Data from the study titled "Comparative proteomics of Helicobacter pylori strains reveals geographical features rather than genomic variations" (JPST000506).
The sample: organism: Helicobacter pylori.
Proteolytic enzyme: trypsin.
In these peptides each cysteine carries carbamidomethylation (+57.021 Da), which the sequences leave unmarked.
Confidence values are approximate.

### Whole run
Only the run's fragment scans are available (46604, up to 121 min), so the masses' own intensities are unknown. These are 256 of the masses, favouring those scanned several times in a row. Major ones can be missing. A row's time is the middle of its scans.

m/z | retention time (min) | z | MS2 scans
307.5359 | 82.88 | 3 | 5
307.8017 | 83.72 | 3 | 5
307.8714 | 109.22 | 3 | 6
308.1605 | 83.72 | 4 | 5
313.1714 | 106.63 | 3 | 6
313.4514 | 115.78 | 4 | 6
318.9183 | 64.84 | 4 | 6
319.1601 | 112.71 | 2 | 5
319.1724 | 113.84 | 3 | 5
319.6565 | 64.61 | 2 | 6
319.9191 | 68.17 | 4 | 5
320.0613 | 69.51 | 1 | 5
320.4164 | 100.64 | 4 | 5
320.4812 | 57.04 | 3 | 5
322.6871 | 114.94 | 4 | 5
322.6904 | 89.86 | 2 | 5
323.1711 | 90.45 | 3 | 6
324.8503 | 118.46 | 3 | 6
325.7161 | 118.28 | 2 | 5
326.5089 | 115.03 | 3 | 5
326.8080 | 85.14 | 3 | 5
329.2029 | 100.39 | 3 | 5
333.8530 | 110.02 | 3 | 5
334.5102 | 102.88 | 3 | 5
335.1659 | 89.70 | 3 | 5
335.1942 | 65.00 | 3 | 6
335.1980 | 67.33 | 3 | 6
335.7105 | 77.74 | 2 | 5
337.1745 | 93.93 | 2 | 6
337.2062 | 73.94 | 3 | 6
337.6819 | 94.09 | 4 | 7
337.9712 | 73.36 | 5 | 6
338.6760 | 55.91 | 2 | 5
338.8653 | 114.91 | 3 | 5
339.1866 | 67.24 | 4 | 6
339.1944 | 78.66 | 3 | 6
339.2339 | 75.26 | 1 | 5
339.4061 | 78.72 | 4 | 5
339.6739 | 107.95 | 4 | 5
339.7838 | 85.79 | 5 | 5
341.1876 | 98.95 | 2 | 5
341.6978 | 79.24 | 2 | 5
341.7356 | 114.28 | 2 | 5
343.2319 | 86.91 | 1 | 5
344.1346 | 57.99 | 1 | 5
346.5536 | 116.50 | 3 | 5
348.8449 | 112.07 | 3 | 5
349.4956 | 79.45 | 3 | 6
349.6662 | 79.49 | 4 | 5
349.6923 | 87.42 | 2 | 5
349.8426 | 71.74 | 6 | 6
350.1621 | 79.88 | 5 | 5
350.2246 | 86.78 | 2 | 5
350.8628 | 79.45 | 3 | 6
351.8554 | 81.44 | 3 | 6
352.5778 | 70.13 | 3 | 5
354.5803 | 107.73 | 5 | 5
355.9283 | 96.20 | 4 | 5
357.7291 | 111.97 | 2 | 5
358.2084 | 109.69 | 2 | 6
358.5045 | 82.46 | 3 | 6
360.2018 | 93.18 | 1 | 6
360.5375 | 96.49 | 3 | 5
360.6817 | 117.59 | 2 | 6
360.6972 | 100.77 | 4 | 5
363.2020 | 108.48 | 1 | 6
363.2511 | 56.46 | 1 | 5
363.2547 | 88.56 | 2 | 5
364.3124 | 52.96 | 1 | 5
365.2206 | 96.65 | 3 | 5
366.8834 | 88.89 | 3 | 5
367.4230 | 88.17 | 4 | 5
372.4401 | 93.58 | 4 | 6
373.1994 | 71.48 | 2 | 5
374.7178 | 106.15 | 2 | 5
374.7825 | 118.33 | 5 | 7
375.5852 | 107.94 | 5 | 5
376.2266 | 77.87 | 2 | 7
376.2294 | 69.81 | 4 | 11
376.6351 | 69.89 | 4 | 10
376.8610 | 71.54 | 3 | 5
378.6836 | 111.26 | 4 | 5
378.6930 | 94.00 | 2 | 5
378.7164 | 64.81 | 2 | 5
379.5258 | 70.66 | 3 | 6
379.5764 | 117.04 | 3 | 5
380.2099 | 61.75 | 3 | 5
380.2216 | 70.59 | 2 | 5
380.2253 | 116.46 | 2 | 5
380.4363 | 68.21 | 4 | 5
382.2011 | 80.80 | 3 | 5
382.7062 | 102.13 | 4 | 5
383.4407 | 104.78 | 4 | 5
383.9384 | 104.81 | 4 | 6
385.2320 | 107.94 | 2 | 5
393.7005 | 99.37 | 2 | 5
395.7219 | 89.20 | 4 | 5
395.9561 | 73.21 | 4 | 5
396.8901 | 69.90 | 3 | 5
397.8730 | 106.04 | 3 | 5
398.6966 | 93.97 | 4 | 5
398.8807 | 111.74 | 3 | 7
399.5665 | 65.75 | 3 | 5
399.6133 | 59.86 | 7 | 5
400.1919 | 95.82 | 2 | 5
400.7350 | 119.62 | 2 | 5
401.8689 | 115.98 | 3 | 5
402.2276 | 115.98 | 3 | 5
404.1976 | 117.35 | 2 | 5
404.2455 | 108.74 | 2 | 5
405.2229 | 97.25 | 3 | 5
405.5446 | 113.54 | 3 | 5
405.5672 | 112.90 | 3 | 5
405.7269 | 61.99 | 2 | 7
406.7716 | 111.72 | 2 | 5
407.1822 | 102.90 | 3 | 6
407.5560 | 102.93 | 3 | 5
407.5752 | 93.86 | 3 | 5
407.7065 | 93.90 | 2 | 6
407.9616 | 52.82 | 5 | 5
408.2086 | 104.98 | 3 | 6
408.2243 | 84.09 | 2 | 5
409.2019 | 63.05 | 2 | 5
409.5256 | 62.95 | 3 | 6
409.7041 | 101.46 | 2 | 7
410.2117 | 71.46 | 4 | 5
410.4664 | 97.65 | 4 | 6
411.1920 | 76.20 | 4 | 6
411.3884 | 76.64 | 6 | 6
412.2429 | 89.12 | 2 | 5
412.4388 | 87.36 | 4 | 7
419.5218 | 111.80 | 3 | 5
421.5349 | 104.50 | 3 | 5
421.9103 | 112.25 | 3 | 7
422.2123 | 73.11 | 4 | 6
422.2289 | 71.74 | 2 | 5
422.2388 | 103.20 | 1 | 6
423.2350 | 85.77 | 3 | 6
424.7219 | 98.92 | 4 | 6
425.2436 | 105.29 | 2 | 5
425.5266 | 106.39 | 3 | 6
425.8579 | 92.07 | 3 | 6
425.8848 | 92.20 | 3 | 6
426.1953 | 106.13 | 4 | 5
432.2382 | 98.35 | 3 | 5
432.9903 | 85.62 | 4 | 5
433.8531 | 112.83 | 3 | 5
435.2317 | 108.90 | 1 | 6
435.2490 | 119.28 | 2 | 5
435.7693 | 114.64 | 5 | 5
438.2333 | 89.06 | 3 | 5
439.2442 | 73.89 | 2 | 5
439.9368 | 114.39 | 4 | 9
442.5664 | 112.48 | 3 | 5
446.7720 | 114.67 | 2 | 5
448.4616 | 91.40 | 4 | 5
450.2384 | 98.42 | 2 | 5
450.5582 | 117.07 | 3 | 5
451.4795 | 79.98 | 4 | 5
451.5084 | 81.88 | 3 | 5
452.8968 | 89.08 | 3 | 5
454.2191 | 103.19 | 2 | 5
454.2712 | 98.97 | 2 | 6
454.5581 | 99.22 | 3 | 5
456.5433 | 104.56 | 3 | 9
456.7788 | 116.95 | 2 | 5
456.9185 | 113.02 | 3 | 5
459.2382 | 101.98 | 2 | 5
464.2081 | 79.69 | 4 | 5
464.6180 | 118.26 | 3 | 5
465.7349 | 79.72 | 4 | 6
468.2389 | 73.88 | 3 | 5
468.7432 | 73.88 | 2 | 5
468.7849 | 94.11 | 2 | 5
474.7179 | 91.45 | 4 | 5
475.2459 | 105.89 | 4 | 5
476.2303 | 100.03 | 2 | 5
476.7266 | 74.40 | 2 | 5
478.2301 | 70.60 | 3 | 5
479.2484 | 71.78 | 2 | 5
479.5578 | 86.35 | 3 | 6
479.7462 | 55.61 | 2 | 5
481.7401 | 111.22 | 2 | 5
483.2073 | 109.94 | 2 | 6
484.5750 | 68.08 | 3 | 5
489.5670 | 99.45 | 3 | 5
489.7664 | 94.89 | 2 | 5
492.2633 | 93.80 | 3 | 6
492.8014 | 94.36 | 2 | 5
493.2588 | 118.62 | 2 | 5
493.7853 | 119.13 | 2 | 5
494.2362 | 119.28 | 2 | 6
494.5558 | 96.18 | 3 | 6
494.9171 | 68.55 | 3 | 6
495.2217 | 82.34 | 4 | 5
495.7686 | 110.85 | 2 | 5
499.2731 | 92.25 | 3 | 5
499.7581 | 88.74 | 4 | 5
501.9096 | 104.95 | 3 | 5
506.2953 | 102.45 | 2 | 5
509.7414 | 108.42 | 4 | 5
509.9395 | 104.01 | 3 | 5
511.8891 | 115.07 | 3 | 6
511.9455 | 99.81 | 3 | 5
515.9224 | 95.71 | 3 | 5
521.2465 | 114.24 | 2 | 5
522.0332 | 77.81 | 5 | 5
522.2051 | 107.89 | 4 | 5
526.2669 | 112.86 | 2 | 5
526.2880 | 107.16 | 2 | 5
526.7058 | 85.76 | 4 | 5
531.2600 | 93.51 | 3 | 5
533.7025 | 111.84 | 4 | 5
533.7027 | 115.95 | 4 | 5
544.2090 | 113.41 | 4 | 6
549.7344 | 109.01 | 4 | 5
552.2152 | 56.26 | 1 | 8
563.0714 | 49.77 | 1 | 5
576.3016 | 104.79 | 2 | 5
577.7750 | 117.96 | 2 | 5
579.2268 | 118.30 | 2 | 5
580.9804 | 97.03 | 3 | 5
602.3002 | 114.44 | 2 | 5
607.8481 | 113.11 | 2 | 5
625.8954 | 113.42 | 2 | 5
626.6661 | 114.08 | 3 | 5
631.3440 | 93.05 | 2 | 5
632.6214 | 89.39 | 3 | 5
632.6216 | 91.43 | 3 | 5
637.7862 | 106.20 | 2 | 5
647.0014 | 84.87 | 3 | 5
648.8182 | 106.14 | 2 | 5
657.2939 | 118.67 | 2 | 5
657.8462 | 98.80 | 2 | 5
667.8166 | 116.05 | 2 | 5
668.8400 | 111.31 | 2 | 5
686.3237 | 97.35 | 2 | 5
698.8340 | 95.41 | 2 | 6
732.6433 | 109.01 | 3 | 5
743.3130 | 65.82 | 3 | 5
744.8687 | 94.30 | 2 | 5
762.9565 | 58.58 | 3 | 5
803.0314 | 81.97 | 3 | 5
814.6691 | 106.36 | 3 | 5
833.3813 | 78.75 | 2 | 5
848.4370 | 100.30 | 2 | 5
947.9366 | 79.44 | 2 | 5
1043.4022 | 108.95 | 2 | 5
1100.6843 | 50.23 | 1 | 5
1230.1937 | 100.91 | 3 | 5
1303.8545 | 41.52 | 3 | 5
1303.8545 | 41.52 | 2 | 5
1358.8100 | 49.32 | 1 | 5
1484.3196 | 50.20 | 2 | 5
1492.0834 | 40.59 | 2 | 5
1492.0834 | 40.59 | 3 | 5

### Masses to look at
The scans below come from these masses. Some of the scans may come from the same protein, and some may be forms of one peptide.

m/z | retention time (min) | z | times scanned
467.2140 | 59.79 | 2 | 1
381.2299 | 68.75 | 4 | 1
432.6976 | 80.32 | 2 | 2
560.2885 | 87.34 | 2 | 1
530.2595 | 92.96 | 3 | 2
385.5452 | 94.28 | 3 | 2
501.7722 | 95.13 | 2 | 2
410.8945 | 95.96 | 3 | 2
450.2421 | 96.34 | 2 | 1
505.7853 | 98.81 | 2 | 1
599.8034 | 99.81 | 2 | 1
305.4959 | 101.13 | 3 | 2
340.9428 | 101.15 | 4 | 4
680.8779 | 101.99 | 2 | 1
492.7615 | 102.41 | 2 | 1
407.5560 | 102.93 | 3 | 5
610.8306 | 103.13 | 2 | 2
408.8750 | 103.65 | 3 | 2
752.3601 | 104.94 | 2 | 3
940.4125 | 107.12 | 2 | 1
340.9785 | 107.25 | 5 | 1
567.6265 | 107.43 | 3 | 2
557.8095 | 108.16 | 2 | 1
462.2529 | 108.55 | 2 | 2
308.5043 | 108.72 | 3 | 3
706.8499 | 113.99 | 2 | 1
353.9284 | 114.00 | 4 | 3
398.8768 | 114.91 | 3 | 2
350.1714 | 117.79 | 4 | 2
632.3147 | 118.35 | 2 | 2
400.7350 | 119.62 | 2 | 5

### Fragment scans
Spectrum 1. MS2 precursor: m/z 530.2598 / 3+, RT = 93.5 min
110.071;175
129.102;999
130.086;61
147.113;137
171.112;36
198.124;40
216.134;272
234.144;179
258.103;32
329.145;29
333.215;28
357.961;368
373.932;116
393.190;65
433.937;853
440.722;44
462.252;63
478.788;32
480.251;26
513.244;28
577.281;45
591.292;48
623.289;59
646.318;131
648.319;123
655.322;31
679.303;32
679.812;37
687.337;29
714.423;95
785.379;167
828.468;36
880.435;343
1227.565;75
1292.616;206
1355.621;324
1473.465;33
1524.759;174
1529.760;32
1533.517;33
Marked peaks: 147.113: y1+ +K, 234.144: y2+ +S, 333.215: y3+ +V, 462.252: y4+ +E, 577.281: y5+ +D, 648.319: y6+ +A, 785.379: y7+ +H, 393.190: y7++, 623.289: y11++, 216.134: b2+ +SK, 1355.621: b12+, 129.102: y1-H2O+, 130.086: y1-NH3+, 1227.565: y11-H2O+, 591.292: y11-CH4SO++, 198.124: b2-H2O+, 329.145: internal QEA, 110.071: imm H
Leading candidate: SKQEALM[+15.9949]HADEVSK [99%]

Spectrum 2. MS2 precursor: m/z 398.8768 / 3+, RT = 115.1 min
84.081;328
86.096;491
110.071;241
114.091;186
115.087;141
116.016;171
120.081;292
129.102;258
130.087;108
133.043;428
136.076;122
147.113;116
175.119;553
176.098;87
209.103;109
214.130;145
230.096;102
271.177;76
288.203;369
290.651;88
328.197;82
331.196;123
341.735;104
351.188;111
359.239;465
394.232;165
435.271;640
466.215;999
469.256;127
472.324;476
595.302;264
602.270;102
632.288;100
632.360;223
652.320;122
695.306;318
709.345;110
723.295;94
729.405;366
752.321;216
Marked peaks: 175.119: y1+ +R, 288.203: y2+ +I, 359.239: y3+ +A, 472.324: y4+ +I, 632.360: y5+ +C, 729.405: y6+ +P, 214.130: b2+ +GR, 351.188: b3+ +H, 176.098: b3++, 466.215: b4+ +D, 723.295: b6+ +PC, 271.177: y2-NH3+, 695.306: a6+, 86.096: imm L/I, 110.071: imm H, 133.043: imm C(cam)
Leading candidate: GRHDPCIAIR [99%]

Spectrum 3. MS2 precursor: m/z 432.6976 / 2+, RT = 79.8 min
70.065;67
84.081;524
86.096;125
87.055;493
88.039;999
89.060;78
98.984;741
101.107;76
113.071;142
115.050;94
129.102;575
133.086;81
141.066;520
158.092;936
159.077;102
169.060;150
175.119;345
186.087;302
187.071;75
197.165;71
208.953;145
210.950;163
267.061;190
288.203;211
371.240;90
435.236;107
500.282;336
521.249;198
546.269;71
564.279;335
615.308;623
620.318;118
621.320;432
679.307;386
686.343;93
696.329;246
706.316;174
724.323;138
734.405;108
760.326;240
Marked peaks: 175.119: y1+ +R, 288.203: y2+ +L, 435.236: y3+ +M[+15.9949], 564.279: y4+ +E, 679.307: y5+ +D, 186.087: b2+ +NA, 371.240: y3-CH4SO+, 500.282: y4-CH4SO+, 546.269: y4-H2O+, 615.308: y5-CH4SO+, 686.343: y6-CH4SO+, 169.060: b2-NH3+, 87.055: a1+, 158.092: a2+, 86.096: imm L/I, 88.039: imm D
Leading candidate: NADEM[+15.9949]LR [99%]

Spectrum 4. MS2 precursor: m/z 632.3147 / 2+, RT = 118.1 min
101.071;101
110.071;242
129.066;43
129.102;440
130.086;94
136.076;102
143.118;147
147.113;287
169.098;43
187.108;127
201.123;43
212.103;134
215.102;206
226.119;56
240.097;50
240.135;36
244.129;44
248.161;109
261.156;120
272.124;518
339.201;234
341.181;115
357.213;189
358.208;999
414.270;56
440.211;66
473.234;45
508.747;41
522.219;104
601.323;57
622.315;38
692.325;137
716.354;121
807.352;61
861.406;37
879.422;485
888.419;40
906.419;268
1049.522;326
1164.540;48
Marked peaks: 147.113: y1+ +K, 261.156: y2+ +N, 358.208: y3+ +P, 473.234: y4+ +D, 601.323: y5+ +K, 716.354: y6+ +D, 879.422: y7+ +Y, 440.211: y7++, 1049.522: y9+ +GI, 1164.540: y10+ +D, 215.102: b2+ +VD, 272.124: b3+ +G, 906.419: b8+, 129.102: y1-H2O+, 130.086: y1-NH3+, 341.181: y3-NH3+, 861.406: y7-H2O+, 888.419: b8-H2O+, 187.108: a2+, 244.129: a3+, 212.103: internal PN, 522.219: internal YDKD, 136.076: imm Y
Leading candidate: VDGIYDKDPNK [99%]

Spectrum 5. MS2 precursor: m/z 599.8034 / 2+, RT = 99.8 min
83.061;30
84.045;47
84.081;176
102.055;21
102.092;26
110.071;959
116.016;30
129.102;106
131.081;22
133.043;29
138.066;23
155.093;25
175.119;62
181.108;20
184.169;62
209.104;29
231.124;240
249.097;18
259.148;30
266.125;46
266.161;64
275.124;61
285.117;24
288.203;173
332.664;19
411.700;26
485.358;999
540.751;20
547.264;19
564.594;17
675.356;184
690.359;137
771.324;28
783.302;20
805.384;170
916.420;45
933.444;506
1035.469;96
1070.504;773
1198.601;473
Marked peaks: 175.119: y1+ +R, 288.203: y2+ +L, 690.359: y5+ +CIE, 805.384: y6+ +D, 933.444: y7+ +Q, 1070.504: y8+ +H, 266.161: b2+ +KH, 916.420: y7-NH3+, 1198.601: prec+, 266.125: internal HQ, 84.045: imm E-H2O, 84.081: imm K-NH3, 102.055: imm E, 110.071: imm H, 133.043: imm C(cam)
Leading candidate: KHQDCIELR [99%]

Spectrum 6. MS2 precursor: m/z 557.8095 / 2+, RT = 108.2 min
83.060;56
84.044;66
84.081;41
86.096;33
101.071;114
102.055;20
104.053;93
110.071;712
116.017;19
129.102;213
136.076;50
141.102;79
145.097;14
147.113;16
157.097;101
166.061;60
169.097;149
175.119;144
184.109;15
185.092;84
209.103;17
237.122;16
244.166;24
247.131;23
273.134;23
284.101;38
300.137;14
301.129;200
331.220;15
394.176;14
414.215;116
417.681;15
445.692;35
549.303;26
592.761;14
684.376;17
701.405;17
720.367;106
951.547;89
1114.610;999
Marked peaks: 175.119: y1+ +R, 331.220: y2+ +R, 701.405: y6+, 951.547: y8+ +HL, 301.129: b2+ +YH, 414.215: b3+ +L, 684.376: y6-NH3+, 273.134: a2+, 1114.610: prec+, 84.044: imm E-H2O, 86.096: imm L/I, 102.055: imm E, 110.071: imm H, 136.076: imm Y
Leading candidate: YHLIAGERR [99%]

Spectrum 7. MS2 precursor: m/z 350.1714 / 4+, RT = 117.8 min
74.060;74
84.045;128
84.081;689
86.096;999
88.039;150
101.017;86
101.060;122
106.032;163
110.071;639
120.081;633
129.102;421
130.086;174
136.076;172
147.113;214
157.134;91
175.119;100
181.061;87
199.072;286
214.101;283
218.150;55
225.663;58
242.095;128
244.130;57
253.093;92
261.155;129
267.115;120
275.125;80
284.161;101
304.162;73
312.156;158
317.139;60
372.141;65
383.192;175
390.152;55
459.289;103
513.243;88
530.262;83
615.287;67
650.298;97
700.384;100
Marked peaks: none
Leading candidate: unknown

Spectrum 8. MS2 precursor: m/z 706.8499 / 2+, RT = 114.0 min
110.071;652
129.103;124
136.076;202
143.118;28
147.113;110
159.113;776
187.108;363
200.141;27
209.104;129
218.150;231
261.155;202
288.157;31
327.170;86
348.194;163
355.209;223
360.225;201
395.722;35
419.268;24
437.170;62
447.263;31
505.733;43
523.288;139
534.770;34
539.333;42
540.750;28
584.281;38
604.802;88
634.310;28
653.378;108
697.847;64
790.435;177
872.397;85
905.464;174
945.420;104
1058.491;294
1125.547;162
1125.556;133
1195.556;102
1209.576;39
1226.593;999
Marked peaks: 147.113: y1+ +K, 218.150: y2+ +A, 355.209: y3+ +H, 539.333: y5+ +AL, 653.378: y6+ +N, 790.435: y7+ +H, 395.722: y7++, 905.464: y8+ +D, 534.770: y9++ +Y, 1125.547: y10+ +G, 1226.593: y11+ +T, 187.108: b2+ +SV, 288.157: b3+ +T, 945.420: b9+, 1058.491: b10+ +L, 1195.556: b11+ +H, 129.103: y1-H2O+, 200.141: y2-H2O+, 1209.576: y11-NH3+, 604.802: y11-H2O++, 327.170: b4-H2O+, 159.113: a2+, 697.847: prec-H2O++, 209.104: internal HA, 437.170: internal TGYD, 110.071: imm H, 136.076: imm Y
Leading candidate: SVTGYDHNALHAK [99%]

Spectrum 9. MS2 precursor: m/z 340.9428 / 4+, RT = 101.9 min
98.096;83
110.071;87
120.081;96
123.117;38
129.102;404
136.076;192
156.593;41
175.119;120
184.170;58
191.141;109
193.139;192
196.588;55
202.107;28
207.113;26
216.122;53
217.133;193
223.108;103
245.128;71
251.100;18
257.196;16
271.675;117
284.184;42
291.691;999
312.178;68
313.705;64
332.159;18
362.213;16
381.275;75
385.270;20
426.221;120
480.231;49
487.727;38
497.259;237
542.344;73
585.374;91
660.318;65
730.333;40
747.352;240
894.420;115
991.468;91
Marked peaks: 175.119: y1+ +R, 312.178: y2+ +H, 156.593: y2++, 426.221: y3+ +N, 497.259: y4+ +A, 660.318: y5+ +Y, 747.352: y6+ +S, 894.420: y7+ +F, 991.468: y8+ +P, 480.231: y4-NH3+, 730.333: y6-NH3+, 487.727: y8-NH3++, 332.159: internal PFS, 110.071: imm H, 120.081: imm F, 136.076: imm Y
Leading candidate: IKKPFSYANHR [99%]

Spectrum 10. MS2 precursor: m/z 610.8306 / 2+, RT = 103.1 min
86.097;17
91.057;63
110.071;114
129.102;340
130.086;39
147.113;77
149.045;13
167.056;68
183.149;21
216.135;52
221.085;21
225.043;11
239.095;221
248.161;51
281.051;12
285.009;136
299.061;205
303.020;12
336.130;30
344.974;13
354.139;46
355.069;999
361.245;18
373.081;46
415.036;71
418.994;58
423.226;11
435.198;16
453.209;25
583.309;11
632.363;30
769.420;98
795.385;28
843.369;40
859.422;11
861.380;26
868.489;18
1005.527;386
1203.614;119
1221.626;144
Marked peaks: 147.113: y1+ +K, 423.226: y3+ +FE, 795.385: y6+ +KED, 1005.527: y8+ +PL, 216.135: b2+ +SK, 129.102: y1-H2O+, 130.086: y1-NH3+, 86.097: imm L/I
Leading candidate: SKPLKEDFEK [90%]
Probably mixed in: ESHVHGVDITK/2 at m/z 611.31, with 248.161: y2+, 354.139: b3+, 361.245: y3+, 453.209: b4+, 632.363: y6+, 769.420: y7+, 868.489: y8+

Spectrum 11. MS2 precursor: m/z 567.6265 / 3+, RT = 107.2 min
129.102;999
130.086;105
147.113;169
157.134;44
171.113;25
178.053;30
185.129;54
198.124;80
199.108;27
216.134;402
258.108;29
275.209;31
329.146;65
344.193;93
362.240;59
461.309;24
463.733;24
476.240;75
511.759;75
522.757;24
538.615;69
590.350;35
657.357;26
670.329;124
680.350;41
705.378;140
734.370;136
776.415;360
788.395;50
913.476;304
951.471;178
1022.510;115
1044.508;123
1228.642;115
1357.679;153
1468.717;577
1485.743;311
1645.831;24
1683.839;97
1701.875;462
Marked peaks: 147.113: y1+ +K, 275.209: y2+ +K, 362.240: y3+ +S, 461.309: y4+ +V, 590.350: y5+ +E, 705.378: y6+ +D, 776.415: y7+ +A, 913.476: y8+ +H, 1044.508: y9+ +M, 522.757: y9++, 1228.642: y11+ +AL, 1357.679: y12+ +E, 1485.743: y13+ +Q, 538.615: y14+++ +K, 216.134: b2+ +SK, 344.193: b3+ +Q, 657.357: b6+ +EAL, 788.395: b7+ +M, 129.102: y1-H2O+, 130.086: y1-NH3+, 1468.717: y13-NH3+, 734.370: y13-H2O++, 198.124: b2-H2O+, 199.108: b2-NH3+, 157.134: internal AL-CO, 185.129: internal AL, 258.108: internal QE, 329.146: internal QEA
Leading candidate: SKQEALMHADEVSKK [99%]

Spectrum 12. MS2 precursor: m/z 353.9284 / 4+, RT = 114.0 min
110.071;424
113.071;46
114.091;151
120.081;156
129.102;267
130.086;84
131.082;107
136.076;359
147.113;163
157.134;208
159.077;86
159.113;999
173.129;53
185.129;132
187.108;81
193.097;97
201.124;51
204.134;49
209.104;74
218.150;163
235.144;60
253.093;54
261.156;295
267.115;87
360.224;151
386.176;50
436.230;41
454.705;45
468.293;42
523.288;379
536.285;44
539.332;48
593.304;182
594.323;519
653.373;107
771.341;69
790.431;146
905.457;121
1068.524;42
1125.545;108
The same neutral mass as scan 8, in a different charge state and at about the same time. Recurring here: that scan's b2+, y1+, y2+, y5+, y6+, y7+, y8+ and y10+.
Marked peaks: 147.113: y1+ +K, 218.150: y2+ +A, 468.293: y4+ +LH, 539.332: y5+ +A, 653.373: y6+ +N, 790.431: y7+ +H, 905.457: y8+ +D, 1068.524: y9+ +Y, 1125.545: y10+ +G, 187.108: b2+ +SV, 129.102: y1-H2O+, 130.086: y1-NH3+, 201.124: y2-NH3+, 159.113: a2+, 131.082: internal TG-CO, 159.077: internal TG, 209.104: internal HA, 253.093: internal DH, 436.230: internal HNAL, 110.071: imm H, 136.076: imm Y
Leading candidate: SVTGYDHNALHAK [99%]
Probably mixed in: IAYVGGK/2 at m/z 354.21, with 185.129: b2+, 204.134: y2+, 261.156: y3+, 360.224: y4+, 523.288: y5+, 594.323: y6+

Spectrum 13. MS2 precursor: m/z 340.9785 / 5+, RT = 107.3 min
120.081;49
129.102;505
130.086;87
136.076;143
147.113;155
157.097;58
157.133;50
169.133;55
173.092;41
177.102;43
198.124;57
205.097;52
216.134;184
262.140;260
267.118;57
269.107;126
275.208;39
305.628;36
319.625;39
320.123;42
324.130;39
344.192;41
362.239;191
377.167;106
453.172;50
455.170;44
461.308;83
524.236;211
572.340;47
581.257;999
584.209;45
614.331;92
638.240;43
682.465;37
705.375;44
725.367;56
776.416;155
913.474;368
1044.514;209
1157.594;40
Same neutral mass as scan 11, at another charge and at about the same time. Recurring here: that scan's y1+, y2+, y3+, y4+, y6+, y7+, y8+ and y9+.
Marked peaks: 147.113: y1+ +K, 275.208: y2+ +K, 362.239: y3+ +S, 461.308: y4+ +V, 705.375: y6+ +DE, 776.416: y7+ +A, 913.474: y8+ +H, 1044.514: y9+ +M, 1157.594: y10+ +L, 216.134: b2+ +SK, 344.192: b3+ +Q, 129.102: y1-H2O+, 130.086: y1-NH3+, 572.340: y5-H2O+, 198.124: b2-H2O+, 324.130: internal HAD, 453.172: internal HADE, 455.170: internal MHAD
Leading candidate: SKQEALMHADEVSKK [99%]

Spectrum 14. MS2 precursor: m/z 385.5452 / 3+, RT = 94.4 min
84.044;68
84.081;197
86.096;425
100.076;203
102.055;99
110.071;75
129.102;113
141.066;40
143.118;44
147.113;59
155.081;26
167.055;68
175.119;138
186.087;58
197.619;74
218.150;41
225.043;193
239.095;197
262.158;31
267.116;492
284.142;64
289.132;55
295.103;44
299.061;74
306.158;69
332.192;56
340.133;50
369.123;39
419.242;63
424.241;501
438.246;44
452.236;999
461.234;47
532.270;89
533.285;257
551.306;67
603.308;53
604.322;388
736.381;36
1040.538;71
Marked peaks: 175.119: y1+ +R, 306.158: y2+ +M, 419.242: y3+ +I, 533.285: y4+ +N, 604.322: y5+ +A, 452.236: b4+, 551.306: b5+ +V, 736.381: b7+ +AN, 289.132: y2-NH3+, 424.241: a4+, 186.087: internal AN, 86.096: imm L/I, 110.071: imm H
Leading candidate: SRAHVANIMR [99%]

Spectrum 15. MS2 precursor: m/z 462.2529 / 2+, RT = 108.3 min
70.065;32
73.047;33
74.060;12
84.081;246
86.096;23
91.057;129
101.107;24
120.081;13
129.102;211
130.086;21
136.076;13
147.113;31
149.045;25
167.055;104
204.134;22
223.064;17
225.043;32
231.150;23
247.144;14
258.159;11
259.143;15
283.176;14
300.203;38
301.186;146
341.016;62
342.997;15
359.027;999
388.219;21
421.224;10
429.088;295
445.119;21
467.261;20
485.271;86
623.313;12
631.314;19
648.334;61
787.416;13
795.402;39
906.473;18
Marked peaks: 147.113: y1+ +K, 204.134: y2+ +G, 301.186: y3+ +P, 388.219: y4+ +S, 485.271: y5+ +P, 648.334: y6+ +Y, 795.402: y7+ +F, 623.313: b5+, 129.102: y1-H2O+, 130.086: y1-NH3+, 283.176: y3-H2O+, 467.261: y5-H2O+, 631.314: y6-NH3+, 258.159: b2-H2O+, 259.143: b2-NH3+, 421.224: b3-H2O+, 101.107: a1+, 70.065: imm P, 84.081: imm K-NH3, 120.081: imm F, 136.076: imm Y
Leading candidate: KFYPSPGK [99%]

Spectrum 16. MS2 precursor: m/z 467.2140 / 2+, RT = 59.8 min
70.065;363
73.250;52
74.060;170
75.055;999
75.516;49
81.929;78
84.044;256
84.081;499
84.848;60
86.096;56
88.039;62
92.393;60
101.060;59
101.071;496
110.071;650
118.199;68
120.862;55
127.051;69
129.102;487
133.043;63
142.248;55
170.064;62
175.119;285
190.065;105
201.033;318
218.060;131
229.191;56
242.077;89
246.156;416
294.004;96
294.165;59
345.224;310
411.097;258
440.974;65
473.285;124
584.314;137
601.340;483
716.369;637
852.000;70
Marked peaks: 175.119: y1+ +R, 246.156: y2+ +A, 345.224: y3+ +V, 473.285: y4+ +Q, 601.340: y5+ +Q, 716.369: y6+ +D, 218.060: b2+ +GC, 584.314: y5-NH3+, 190.065: a2+, 84.044: imm Q-NH3, 88.039: imm D, 101.071: imm Q, 133.043: imm C(cam)
Leading candidate: GCDQQVAR [99%]

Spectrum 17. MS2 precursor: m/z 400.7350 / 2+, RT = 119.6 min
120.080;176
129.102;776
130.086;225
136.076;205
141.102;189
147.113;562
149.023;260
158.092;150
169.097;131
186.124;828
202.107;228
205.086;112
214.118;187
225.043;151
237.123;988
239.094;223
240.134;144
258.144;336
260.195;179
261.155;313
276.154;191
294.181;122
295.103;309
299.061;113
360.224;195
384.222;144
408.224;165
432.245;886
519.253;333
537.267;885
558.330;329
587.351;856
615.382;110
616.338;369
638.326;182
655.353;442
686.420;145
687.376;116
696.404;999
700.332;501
Marked peaks: 147.113: y1+ +K, 261.155: y3+ +GG, 360.224: y4+ +V, 587.351: y6+ +NL, 294.181: y6++, 686.420: y7+ +V, 214.118: b2+ +NV, 129.102: y1-H2O+, 130.086: y1-NH3+, 186.124: a2+, 384.222: internal NLVG
Leading candidate: NVNLVGGK [95%]

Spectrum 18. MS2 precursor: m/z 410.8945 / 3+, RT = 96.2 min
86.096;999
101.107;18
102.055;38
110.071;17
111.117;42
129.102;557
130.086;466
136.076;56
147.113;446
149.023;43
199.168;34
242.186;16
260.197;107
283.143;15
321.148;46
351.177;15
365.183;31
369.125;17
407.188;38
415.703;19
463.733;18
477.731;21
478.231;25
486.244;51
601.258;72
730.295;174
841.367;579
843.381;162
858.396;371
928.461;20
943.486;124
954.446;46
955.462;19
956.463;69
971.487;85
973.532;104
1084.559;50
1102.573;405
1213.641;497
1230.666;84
Marked peaks: 147.113: y1+ +K, 260.197: y2+ +L, 973.532: y8+, 1102.573: y9+ +E, 365.183: b6++, 858.396: b7+ +E, 971.487: b8+ +I, 486.244: b8++, 1084.559: b9+ +L, 129.102: y1-H2O+, 130.086: y1-NH3+, 242.186: y2-H2O+, 321.148: b5-NH3++, 841.367: b7-NH3+, 954.446: b8-NH3+, 477.731: b8-NH3++, 101.107: a1+, 943.486: a8+, 1230.666: prec+, 86.096: imm L/I, 102.055: imm E, 478.231: b8-NH3++ isotope
Leading candidate: KEERDAEILK [99%]

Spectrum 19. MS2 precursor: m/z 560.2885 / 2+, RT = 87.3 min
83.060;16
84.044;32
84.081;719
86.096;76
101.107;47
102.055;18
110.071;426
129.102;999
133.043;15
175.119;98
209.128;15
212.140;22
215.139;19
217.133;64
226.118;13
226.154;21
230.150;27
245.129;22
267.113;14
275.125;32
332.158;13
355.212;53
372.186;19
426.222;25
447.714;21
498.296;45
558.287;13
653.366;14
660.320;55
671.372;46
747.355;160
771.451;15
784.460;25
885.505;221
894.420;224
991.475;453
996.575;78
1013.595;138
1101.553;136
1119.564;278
Relative to scan 9, the neutral mass is about 241.18 Da lighter. Shared peaks include scan 9's y1+, y3+, y5+, y6+, y7+ and y8+.
Marked peaks: 175.119: y1+ +R, 426.222: y3+ +NH, 660.320: y5+ +YA, 747.355: y6+ +S, 894.420: y7+ +F, 447.714: y7++, 991.475: y8+ +P, 226.154: b2+ +KP, 209.128: b2-NH3+, 355.212: b3-H2O+, 101.107: a1+, 1119.564: prec+, 332.158: internal PFS, 84.081: imm K-NH3, 110.071: imm H
Leading candidate: KPFSYANHR [99%]

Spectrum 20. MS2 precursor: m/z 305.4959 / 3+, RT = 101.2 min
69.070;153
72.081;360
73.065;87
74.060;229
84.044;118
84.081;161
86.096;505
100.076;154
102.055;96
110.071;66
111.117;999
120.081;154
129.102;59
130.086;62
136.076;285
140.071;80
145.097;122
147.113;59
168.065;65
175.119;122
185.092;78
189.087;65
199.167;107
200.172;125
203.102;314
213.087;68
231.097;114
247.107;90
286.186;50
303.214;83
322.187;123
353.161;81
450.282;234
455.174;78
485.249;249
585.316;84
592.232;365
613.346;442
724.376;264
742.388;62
Marked peaks: 147.113: y1+ +K, 74.060: y1++, 303.214: y2+ +R, 450.282: y3+ +F, 613.346: y4+ +Y, 742.388: y5+ +E, 129.102: y1-H2O+, 130.086: y1-NH3+, 286.186: y2-NH3+, 724.376: y5-H2O+, 145.097: a2+, 84.044: imm E-H2O, 84.081: imm K-NH3, 102.055: imm E, 120.081: imm F, 136.076: imm Y
Leading candidate: ATEYFRK [99%]

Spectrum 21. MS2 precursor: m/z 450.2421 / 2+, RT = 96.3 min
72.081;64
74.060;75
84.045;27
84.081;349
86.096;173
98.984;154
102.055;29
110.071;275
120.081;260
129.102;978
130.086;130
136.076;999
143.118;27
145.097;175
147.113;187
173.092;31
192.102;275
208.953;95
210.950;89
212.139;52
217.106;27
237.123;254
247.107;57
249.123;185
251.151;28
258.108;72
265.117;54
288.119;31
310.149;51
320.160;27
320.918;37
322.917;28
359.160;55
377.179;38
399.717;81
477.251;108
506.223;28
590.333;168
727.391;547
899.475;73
Marked peaks: 147.113: y1+ +K, 477.251: y4+ +CGI, 590.333: y5+ +L, 727.391: y6+ +H, 399.717: y7++ +A, 173.092: b2+ +TA, 310.149: b3+ +H, 129.102: y1-H2O+, 130.086: y1-NH3+, 74.060: a1+, 145.097: a2+, 899.475: prec+, 84.081: imm K-NH3, 86.096: imm L/I, 110.071: imm H
Leading candidate: TAHLCGIK [99%]

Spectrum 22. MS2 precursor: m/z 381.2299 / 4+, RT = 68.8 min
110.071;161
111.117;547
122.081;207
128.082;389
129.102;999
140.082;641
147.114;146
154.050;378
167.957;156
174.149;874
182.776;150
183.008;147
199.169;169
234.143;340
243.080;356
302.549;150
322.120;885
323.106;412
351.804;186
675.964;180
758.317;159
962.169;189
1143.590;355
Marked peaks: none
Leading candidate: not identified

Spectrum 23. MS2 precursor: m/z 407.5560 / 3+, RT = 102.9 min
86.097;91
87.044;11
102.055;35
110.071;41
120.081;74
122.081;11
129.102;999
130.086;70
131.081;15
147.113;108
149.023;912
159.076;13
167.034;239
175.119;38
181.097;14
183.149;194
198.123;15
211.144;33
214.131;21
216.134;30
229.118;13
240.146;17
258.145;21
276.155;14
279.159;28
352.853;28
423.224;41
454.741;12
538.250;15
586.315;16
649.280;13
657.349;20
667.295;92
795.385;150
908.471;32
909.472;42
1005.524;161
The same neutral mass as scan 10, in a different charge state and at about the same time. Recurring here: that scan's b2+, y1+, y3+, y6+ and y8+.
Marked peaks: 147.113: y1+ +K, 276.155: y2+ +E, 423.224: y3+ +F, 538.250: y4+ +D, 667.295: y5+ +E, 795.385: y6+ +K, 908.471: y7+ +L, 454.741: y7++, 1005.524: y8+ +P, 216.134: b2+ +SK, 129.102: y1-H2O+, 130.086: y1-NH3+, 258.145: y2-H2O+, 649.280: y5-H2O+, 198.123: b2-H2O+, 86.097: imm L/I, 102.055: imm E, 120.081: imm F
Leading candidate: SKPLKEDFEK [99%]

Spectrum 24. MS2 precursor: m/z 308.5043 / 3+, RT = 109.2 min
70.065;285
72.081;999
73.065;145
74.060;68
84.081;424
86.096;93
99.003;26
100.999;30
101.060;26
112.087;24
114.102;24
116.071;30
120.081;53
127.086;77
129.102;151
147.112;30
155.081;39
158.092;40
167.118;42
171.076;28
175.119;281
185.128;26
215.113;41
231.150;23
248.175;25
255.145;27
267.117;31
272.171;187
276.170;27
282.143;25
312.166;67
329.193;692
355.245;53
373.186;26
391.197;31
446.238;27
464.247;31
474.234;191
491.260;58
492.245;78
Marked peaks: 147.112: y1+ +K, 74.060: y1++, 276.170: b2+ +KF, 312.166: b5++ +YPS, 129.102: y1-H2O+, 248.175: a2+, 70.065: imm P, 84.081: imm K-NH3, 120.081: imm F
Leading candidate: KFYPSPGK [80%]

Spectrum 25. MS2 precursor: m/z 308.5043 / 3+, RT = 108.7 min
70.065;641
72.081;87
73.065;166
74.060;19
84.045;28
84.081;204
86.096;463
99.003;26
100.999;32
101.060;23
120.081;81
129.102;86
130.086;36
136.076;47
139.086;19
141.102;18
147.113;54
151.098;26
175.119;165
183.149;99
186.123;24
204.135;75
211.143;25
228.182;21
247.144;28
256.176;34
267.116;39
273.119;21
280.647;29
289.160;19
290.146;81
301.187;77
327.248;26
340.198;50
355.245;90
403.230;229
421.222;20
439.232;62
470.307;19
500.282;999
Same neutral mass as scan 15, at another charge and at about the same time. Shared peaks include that scan's y1+, y2+ and y3+.
Marked peaks: 147.113: y1+ +K, 74.060: y1++, 204.135: y2+ +G, 301.187: y3+ +P, 151.098: y3++, 439.232: b3+ +KFY, 129.102: y1-H2O+, 130.086: y1-NH3+, 186.123: y2-H2O+, 421.222: b3-H2O+, 70.065: imm P, 84.081: imm K-NH3, 120.081: imm F, 136.076: imm Y
Leading candidate: KFYPSPGK [90%]

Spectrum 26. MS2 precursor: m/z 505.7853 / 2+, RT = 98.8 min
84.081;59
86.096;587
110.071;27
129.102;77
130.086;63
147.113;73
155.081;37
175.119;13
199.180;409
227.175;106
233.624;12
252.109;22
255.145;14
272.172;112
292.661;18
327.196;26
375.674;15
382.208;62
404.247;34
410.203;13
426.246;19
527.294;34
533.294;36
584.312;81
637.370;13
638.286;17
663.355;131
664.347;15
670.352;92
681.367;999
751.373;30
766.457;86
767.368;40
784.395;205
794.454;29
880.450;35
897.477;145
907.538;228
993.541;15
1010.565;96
Marked peaks: 147.113: y1+ +K, 404.247: y4+ +SGL, 533.294: y5+ +E, 670.352: y6+ +H, 784.395: y7+ +N, 897.477: y8+ +L, 227.175: b2+ +IL, 751.373: b7+, 129.102: y1-H2O+, 130.086: y1-NH3+, 767.368: y7-NH3+, 880.450: y8-NH3+, 199.180: a2+, 1010.565: prec+, 252.109: internal NH, 84.081: imm K-NH3, 86.096: imm L/I, 110.071: imm H
Leading candidate: ILNHESGLK [99%]

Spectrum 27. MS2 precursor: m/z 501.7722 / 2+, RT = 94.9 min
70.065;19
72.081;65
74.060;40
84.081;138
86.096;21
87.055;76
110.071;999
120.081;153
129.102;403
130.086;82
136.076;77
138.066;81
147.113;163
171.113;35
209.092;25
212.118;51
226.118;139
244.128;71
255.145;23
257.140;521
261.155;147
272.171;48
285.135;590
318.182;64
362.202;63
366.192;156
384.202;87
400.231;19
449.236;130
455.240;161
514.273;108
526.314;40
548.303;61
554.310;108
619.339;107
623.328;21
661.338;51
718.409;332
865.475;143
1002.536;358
Marked peaks: 147.113: y1+ +K, 261.155: y2+ +N, 362.202: y3+ +T, 449.236: y4+ +S, 548.303: y5+ +V, 619.339: y6+ +A, 718.409: y7+ +V, 865.475: y8+ +F, 285.135: b2+ +HF, 384.202: b3+ +V, 455.240: b4+ +A, 554.310: b5+ +V, 129.102: y1-H2O+, 130.086: y1-NH3+, 244.128: y2-NH3+, 366.192: b3-H2O+, 623.328: b6-H2O+, 257.140: a2+, 526.314: a5+, 1002.536: prec+, 171.113: internal VA, 318.182: internal FVA, 72.081: imm V, 74.060: imm T, 84.081: imm K-NH3, 87.055: imm N, 110.071: imm H, 120.081: imm F
Leading candidate: HFVAVSTNK [99%]

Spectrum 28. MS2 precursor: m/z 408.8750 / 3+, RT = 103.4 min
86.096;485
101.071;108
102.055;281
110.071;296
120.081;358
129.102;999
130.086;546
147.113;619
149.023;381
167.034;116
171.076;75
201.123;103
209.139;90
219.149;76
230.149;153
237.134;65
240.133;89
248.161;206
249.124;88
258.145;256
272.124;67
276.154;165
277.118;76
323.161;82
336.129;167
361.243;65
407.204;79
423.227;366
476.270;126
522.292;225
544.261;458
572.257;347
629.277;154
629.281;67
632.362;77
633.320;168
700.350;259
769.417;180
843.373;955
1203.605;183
Marked peaks: 147.113: y1+ +K, 276.154: y2+ +E, 423.227: y3+ +F, 522.292: y4+ +V, 230.149: b2+ +TK, 129.102: y1-H2O+, 130.086: y1-NH3+, 258.145: y2-H2O+, 633.320: y5-NH3+, 101.071: imm Q, 102.055: imm E, 120.081: imm F
Leading candidate: TKEESQVFEK [99%]
Probably mixed in: ESHVHGVDITK/3 at m/z 407.88, with 248.161: y2+, 361.243: y3+, 476.270: y4+, 632.362: y6+, 769.417: y7+

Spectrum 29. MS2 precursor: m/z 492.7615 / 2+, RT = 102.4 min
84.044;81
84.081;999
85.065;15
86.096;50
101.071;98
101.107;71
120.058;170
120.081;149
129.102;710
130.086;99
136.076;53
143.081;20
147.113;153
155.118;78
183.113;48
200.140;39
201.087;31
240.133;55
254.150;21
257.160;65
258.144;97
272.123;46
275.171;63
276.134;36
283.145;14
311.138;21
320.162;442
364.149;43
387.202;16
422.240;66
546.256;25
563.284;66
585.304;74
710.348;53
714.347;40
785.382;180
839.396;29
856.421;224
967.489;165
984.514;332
Marked peaks: 147.113: y1+ +K, 275.171: y2+ +Q, 422.240: y3+ +F, 585.304: y4+ +Y, 714.347: y5+ +E, 785.382: y6+ +A, 856.421: y7+ +A, 200.140: b2+ +KA, 563.284: b5+ +AEY, 710.348: b6+ +F, 129.102: y1-H2O+, 130.086: y1-NH3+, 257.160: y2-H2O+, 258.144: y2-NH3+, 839.396: y7-NH3+, 183.113: b2-NH3+, 254.150: b3-NH3+, 546.256: b5-NH3+, 101.107: a1+, 984.514: prec+, 272.123: internal AAE, 364.149: internal AEY, 84.044: imm E-H2O, 84.081: imm K-NH3, 101.071: imm Q, 120.081: imm F, 136.076: imm Y
Leading candidate: KAAEYFQK [99%]

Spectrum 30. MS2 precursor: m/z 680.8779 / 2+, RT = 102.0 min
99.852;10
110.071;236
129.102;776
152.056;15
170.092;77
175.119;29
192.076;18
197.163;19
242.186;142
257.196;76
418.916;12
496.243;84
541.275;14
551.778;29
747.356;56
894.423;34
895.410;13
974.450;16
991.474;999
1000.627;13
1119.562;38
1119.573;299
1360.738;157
The same neutral mass as scan 9, in a different charge state and at about the same time. Shared peaks include that scan's y1+, y6+, y7+ and y8+.
Marked peaks: 175.119: y1+ +R, 747.356: y6+, 894.423: y7+ +F, 991.474: y8+ +P, 496.243: y8++, 1119.573: y9+ +K, 242.186: b2+ +IK, 974.450: y8-NH3+, 551.778: y9-NH3++, 257.196: internal KK, 110.071: imm H
Leading candidate: IKKPFSYANHR [99%]

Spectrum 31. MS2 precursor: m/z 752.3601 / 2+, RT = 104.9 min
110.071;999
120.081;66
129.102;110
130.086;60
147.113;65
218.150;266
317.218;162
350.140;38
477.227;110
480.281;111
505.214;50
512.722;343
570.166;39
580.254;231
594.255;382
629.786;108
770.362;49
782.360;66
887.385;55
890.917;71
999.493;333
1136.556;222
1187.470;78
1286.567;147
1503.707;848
Marked peaks: 147.113: y1+ +K, 218.150: y2+ +A, 317.218: y3+ +V, 480.281: y4+ +Y, 999.493: y9+, 1136.556: y10+ +H, 505.214: b4+, 887.385: b8+, 512.722: b9++ +H, 594.255: b10++ +Y, 1286.567: b11+ +V, 129.102: y1-H2O+, 130.086: y1-NH3+, 477.227: a4+, 1503.707: prec+, 110.071: imm H, 120.081: imm F
Leading candidate: YGFHGTSHHYVAK [99%]

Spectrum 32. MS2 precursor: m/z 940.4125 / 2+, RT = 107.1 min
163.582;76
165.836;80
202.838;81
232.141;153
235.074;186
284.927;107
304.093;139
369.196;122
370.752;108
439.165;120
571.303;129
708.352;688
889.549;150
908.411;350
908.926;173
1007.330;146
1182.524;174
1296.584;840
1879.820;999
Marked peaks: 232.141: y2+ +GR, 369.196: y3+ +H, 571.303: y5+ +TT, 708.352: y6+ +H, 1182.524: y10+, 1296.584: y11+ +N, 235.074: b2+ +M[+15.9949]S, 304.093: b3-H2O+, 908.411: prec-CH4SO++, 1879.820: prec+
Leading candidate: M[+15.9949]SSYVNCNTVHTTHGR [90%]

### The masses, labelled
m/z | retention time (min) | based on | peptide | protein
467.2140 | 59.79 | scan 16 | GCDQQVAR | frdA
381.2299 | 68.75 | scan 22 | not assigned | -
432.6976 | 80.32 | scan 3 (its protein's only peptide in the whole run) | NADEM[+15.9949]LR | ahpC (rests on one peptide)
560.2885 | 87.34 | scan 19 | KPFSYANHR | a variant or close relative of hisS
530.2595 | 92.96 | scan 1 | SKQEALM[+15.9949]HADEVSK | SPOR domain-containing protein (A0A7K1NY59)
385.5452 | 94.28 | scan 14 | SRAHVANIMR | ParB/RepB/Spo0J family partition protein (A0A1Q2Q781)
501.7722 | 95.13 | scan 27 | HFVAVSTNK | pgi
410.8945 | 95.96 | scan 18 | KEERDAEILK | frdA
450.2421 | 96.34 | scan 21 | TAHLCGIK | mqnC
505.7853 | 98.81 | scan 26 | ILNHESGLK | ackA
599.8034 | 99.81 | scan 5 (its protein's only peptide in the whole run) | KHQDCIELR | hom (rests on one peptide)
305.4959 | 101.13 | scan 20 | ATEYFRK | beta-lactamase (A5JGH8)
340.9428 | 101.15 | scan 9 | IKKPFSYANHR | a variant or close relative of hisS
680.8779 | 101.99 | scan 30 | IKKPFSYANHR | a variant or close relative of hisS
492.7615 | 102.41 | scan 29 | KAAEYFQK | beta-lactamase (A5JGH8)
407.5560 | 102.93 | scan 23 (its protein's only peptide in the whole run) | SKPLKEDFEK | arsS (rests on one peptide)
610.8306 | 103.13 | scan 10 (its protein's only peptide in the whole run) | SKPLKEDFEK | arsS (rests on one peptide)
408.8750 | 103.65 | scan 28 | TKEESQVFEK | a variant or close relative of ppsA
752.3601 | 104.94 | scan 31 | YGFHGTSHHYVAK | ackA
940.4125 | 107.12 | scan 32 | M[+15.9949]SSYVNCNTVHTTHGR | oorB
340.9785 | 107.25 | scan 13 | SKQEALMHADEVSKK | SPOR domain-containing protein (A0A7K1NY59)
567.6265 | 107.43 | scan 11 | SKQEALMHADEVSKK | SPOR domain-containing protein (A0A7K1NY59)
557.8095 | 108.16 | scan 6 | YHLIAGERR | ParB/RepB/Spo0J family partition protein (A0A1Q2Q781)
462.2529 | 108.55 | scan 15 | KFYPSPGK | accC
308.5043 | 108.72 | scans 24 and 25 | KFYPSPGK | accC
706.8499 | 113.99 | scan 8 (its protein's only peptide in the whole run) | SVTGYDHNALHAK | a variant or close relative of prephenate dehydrogenase (A0AB36KB77) (rests on one peptide)
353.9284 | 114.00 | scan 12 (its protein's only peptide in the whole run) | SVTGYDHNALHAK | a variant or close relative of prephenate dehydrogenase (A0AB36KB77) (rests on one peptide)
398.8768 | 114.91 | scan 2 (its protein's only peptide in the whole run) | GRHDPCIAIR | aroC (rests on one peptide)
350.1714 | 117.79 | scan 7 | not assigned | -
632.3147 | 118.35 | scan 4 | VDGIYDKDPNK | pyrH
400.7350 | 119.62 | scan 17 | NVNLVGGK | ppsA

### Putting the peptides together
- Scans 1, 11 and 13: 2 peptides of SPOR domain-containing protein (F7218_00255, A0A7K1NY59). These scans cover residues 245-259 of its 269 residues.
- Scans 6 and 14: 2 peptides of ParB/RepB/Spo0J family partition protein (F7218_06275, A0A1Q2Q781). These scans cover residues 82-90 and 158-167 of its 290 residues.
- Scans 9, 19 and 30: 2 peptides of Histidine--tRNA ligase (hisS, P56455) or of its close relatives.
- Scans 16 and 18: 2 peptides of Fumarate reductase flavoprotein subunit (frdA, O06913). These scans cover residues 80-87 and 636-645 of its 714 residues.
- Scans 17 and 28: 2 peptides of Phosphoenolpyruvate synthase (ppsA, P56070) or of its close relatives.
- Scans 20 and 29: 2 peptides of beta-lactamase (hp1117, A5JGH8). These scans cover residues 84-91 and 157-163 of its 256 residues.
- Scans 26 and 31: 2 peptides of Acetate kinase (ackA, Q9ZKU5). These scans cover residues 178-190 and 268-276 of its 403 residues.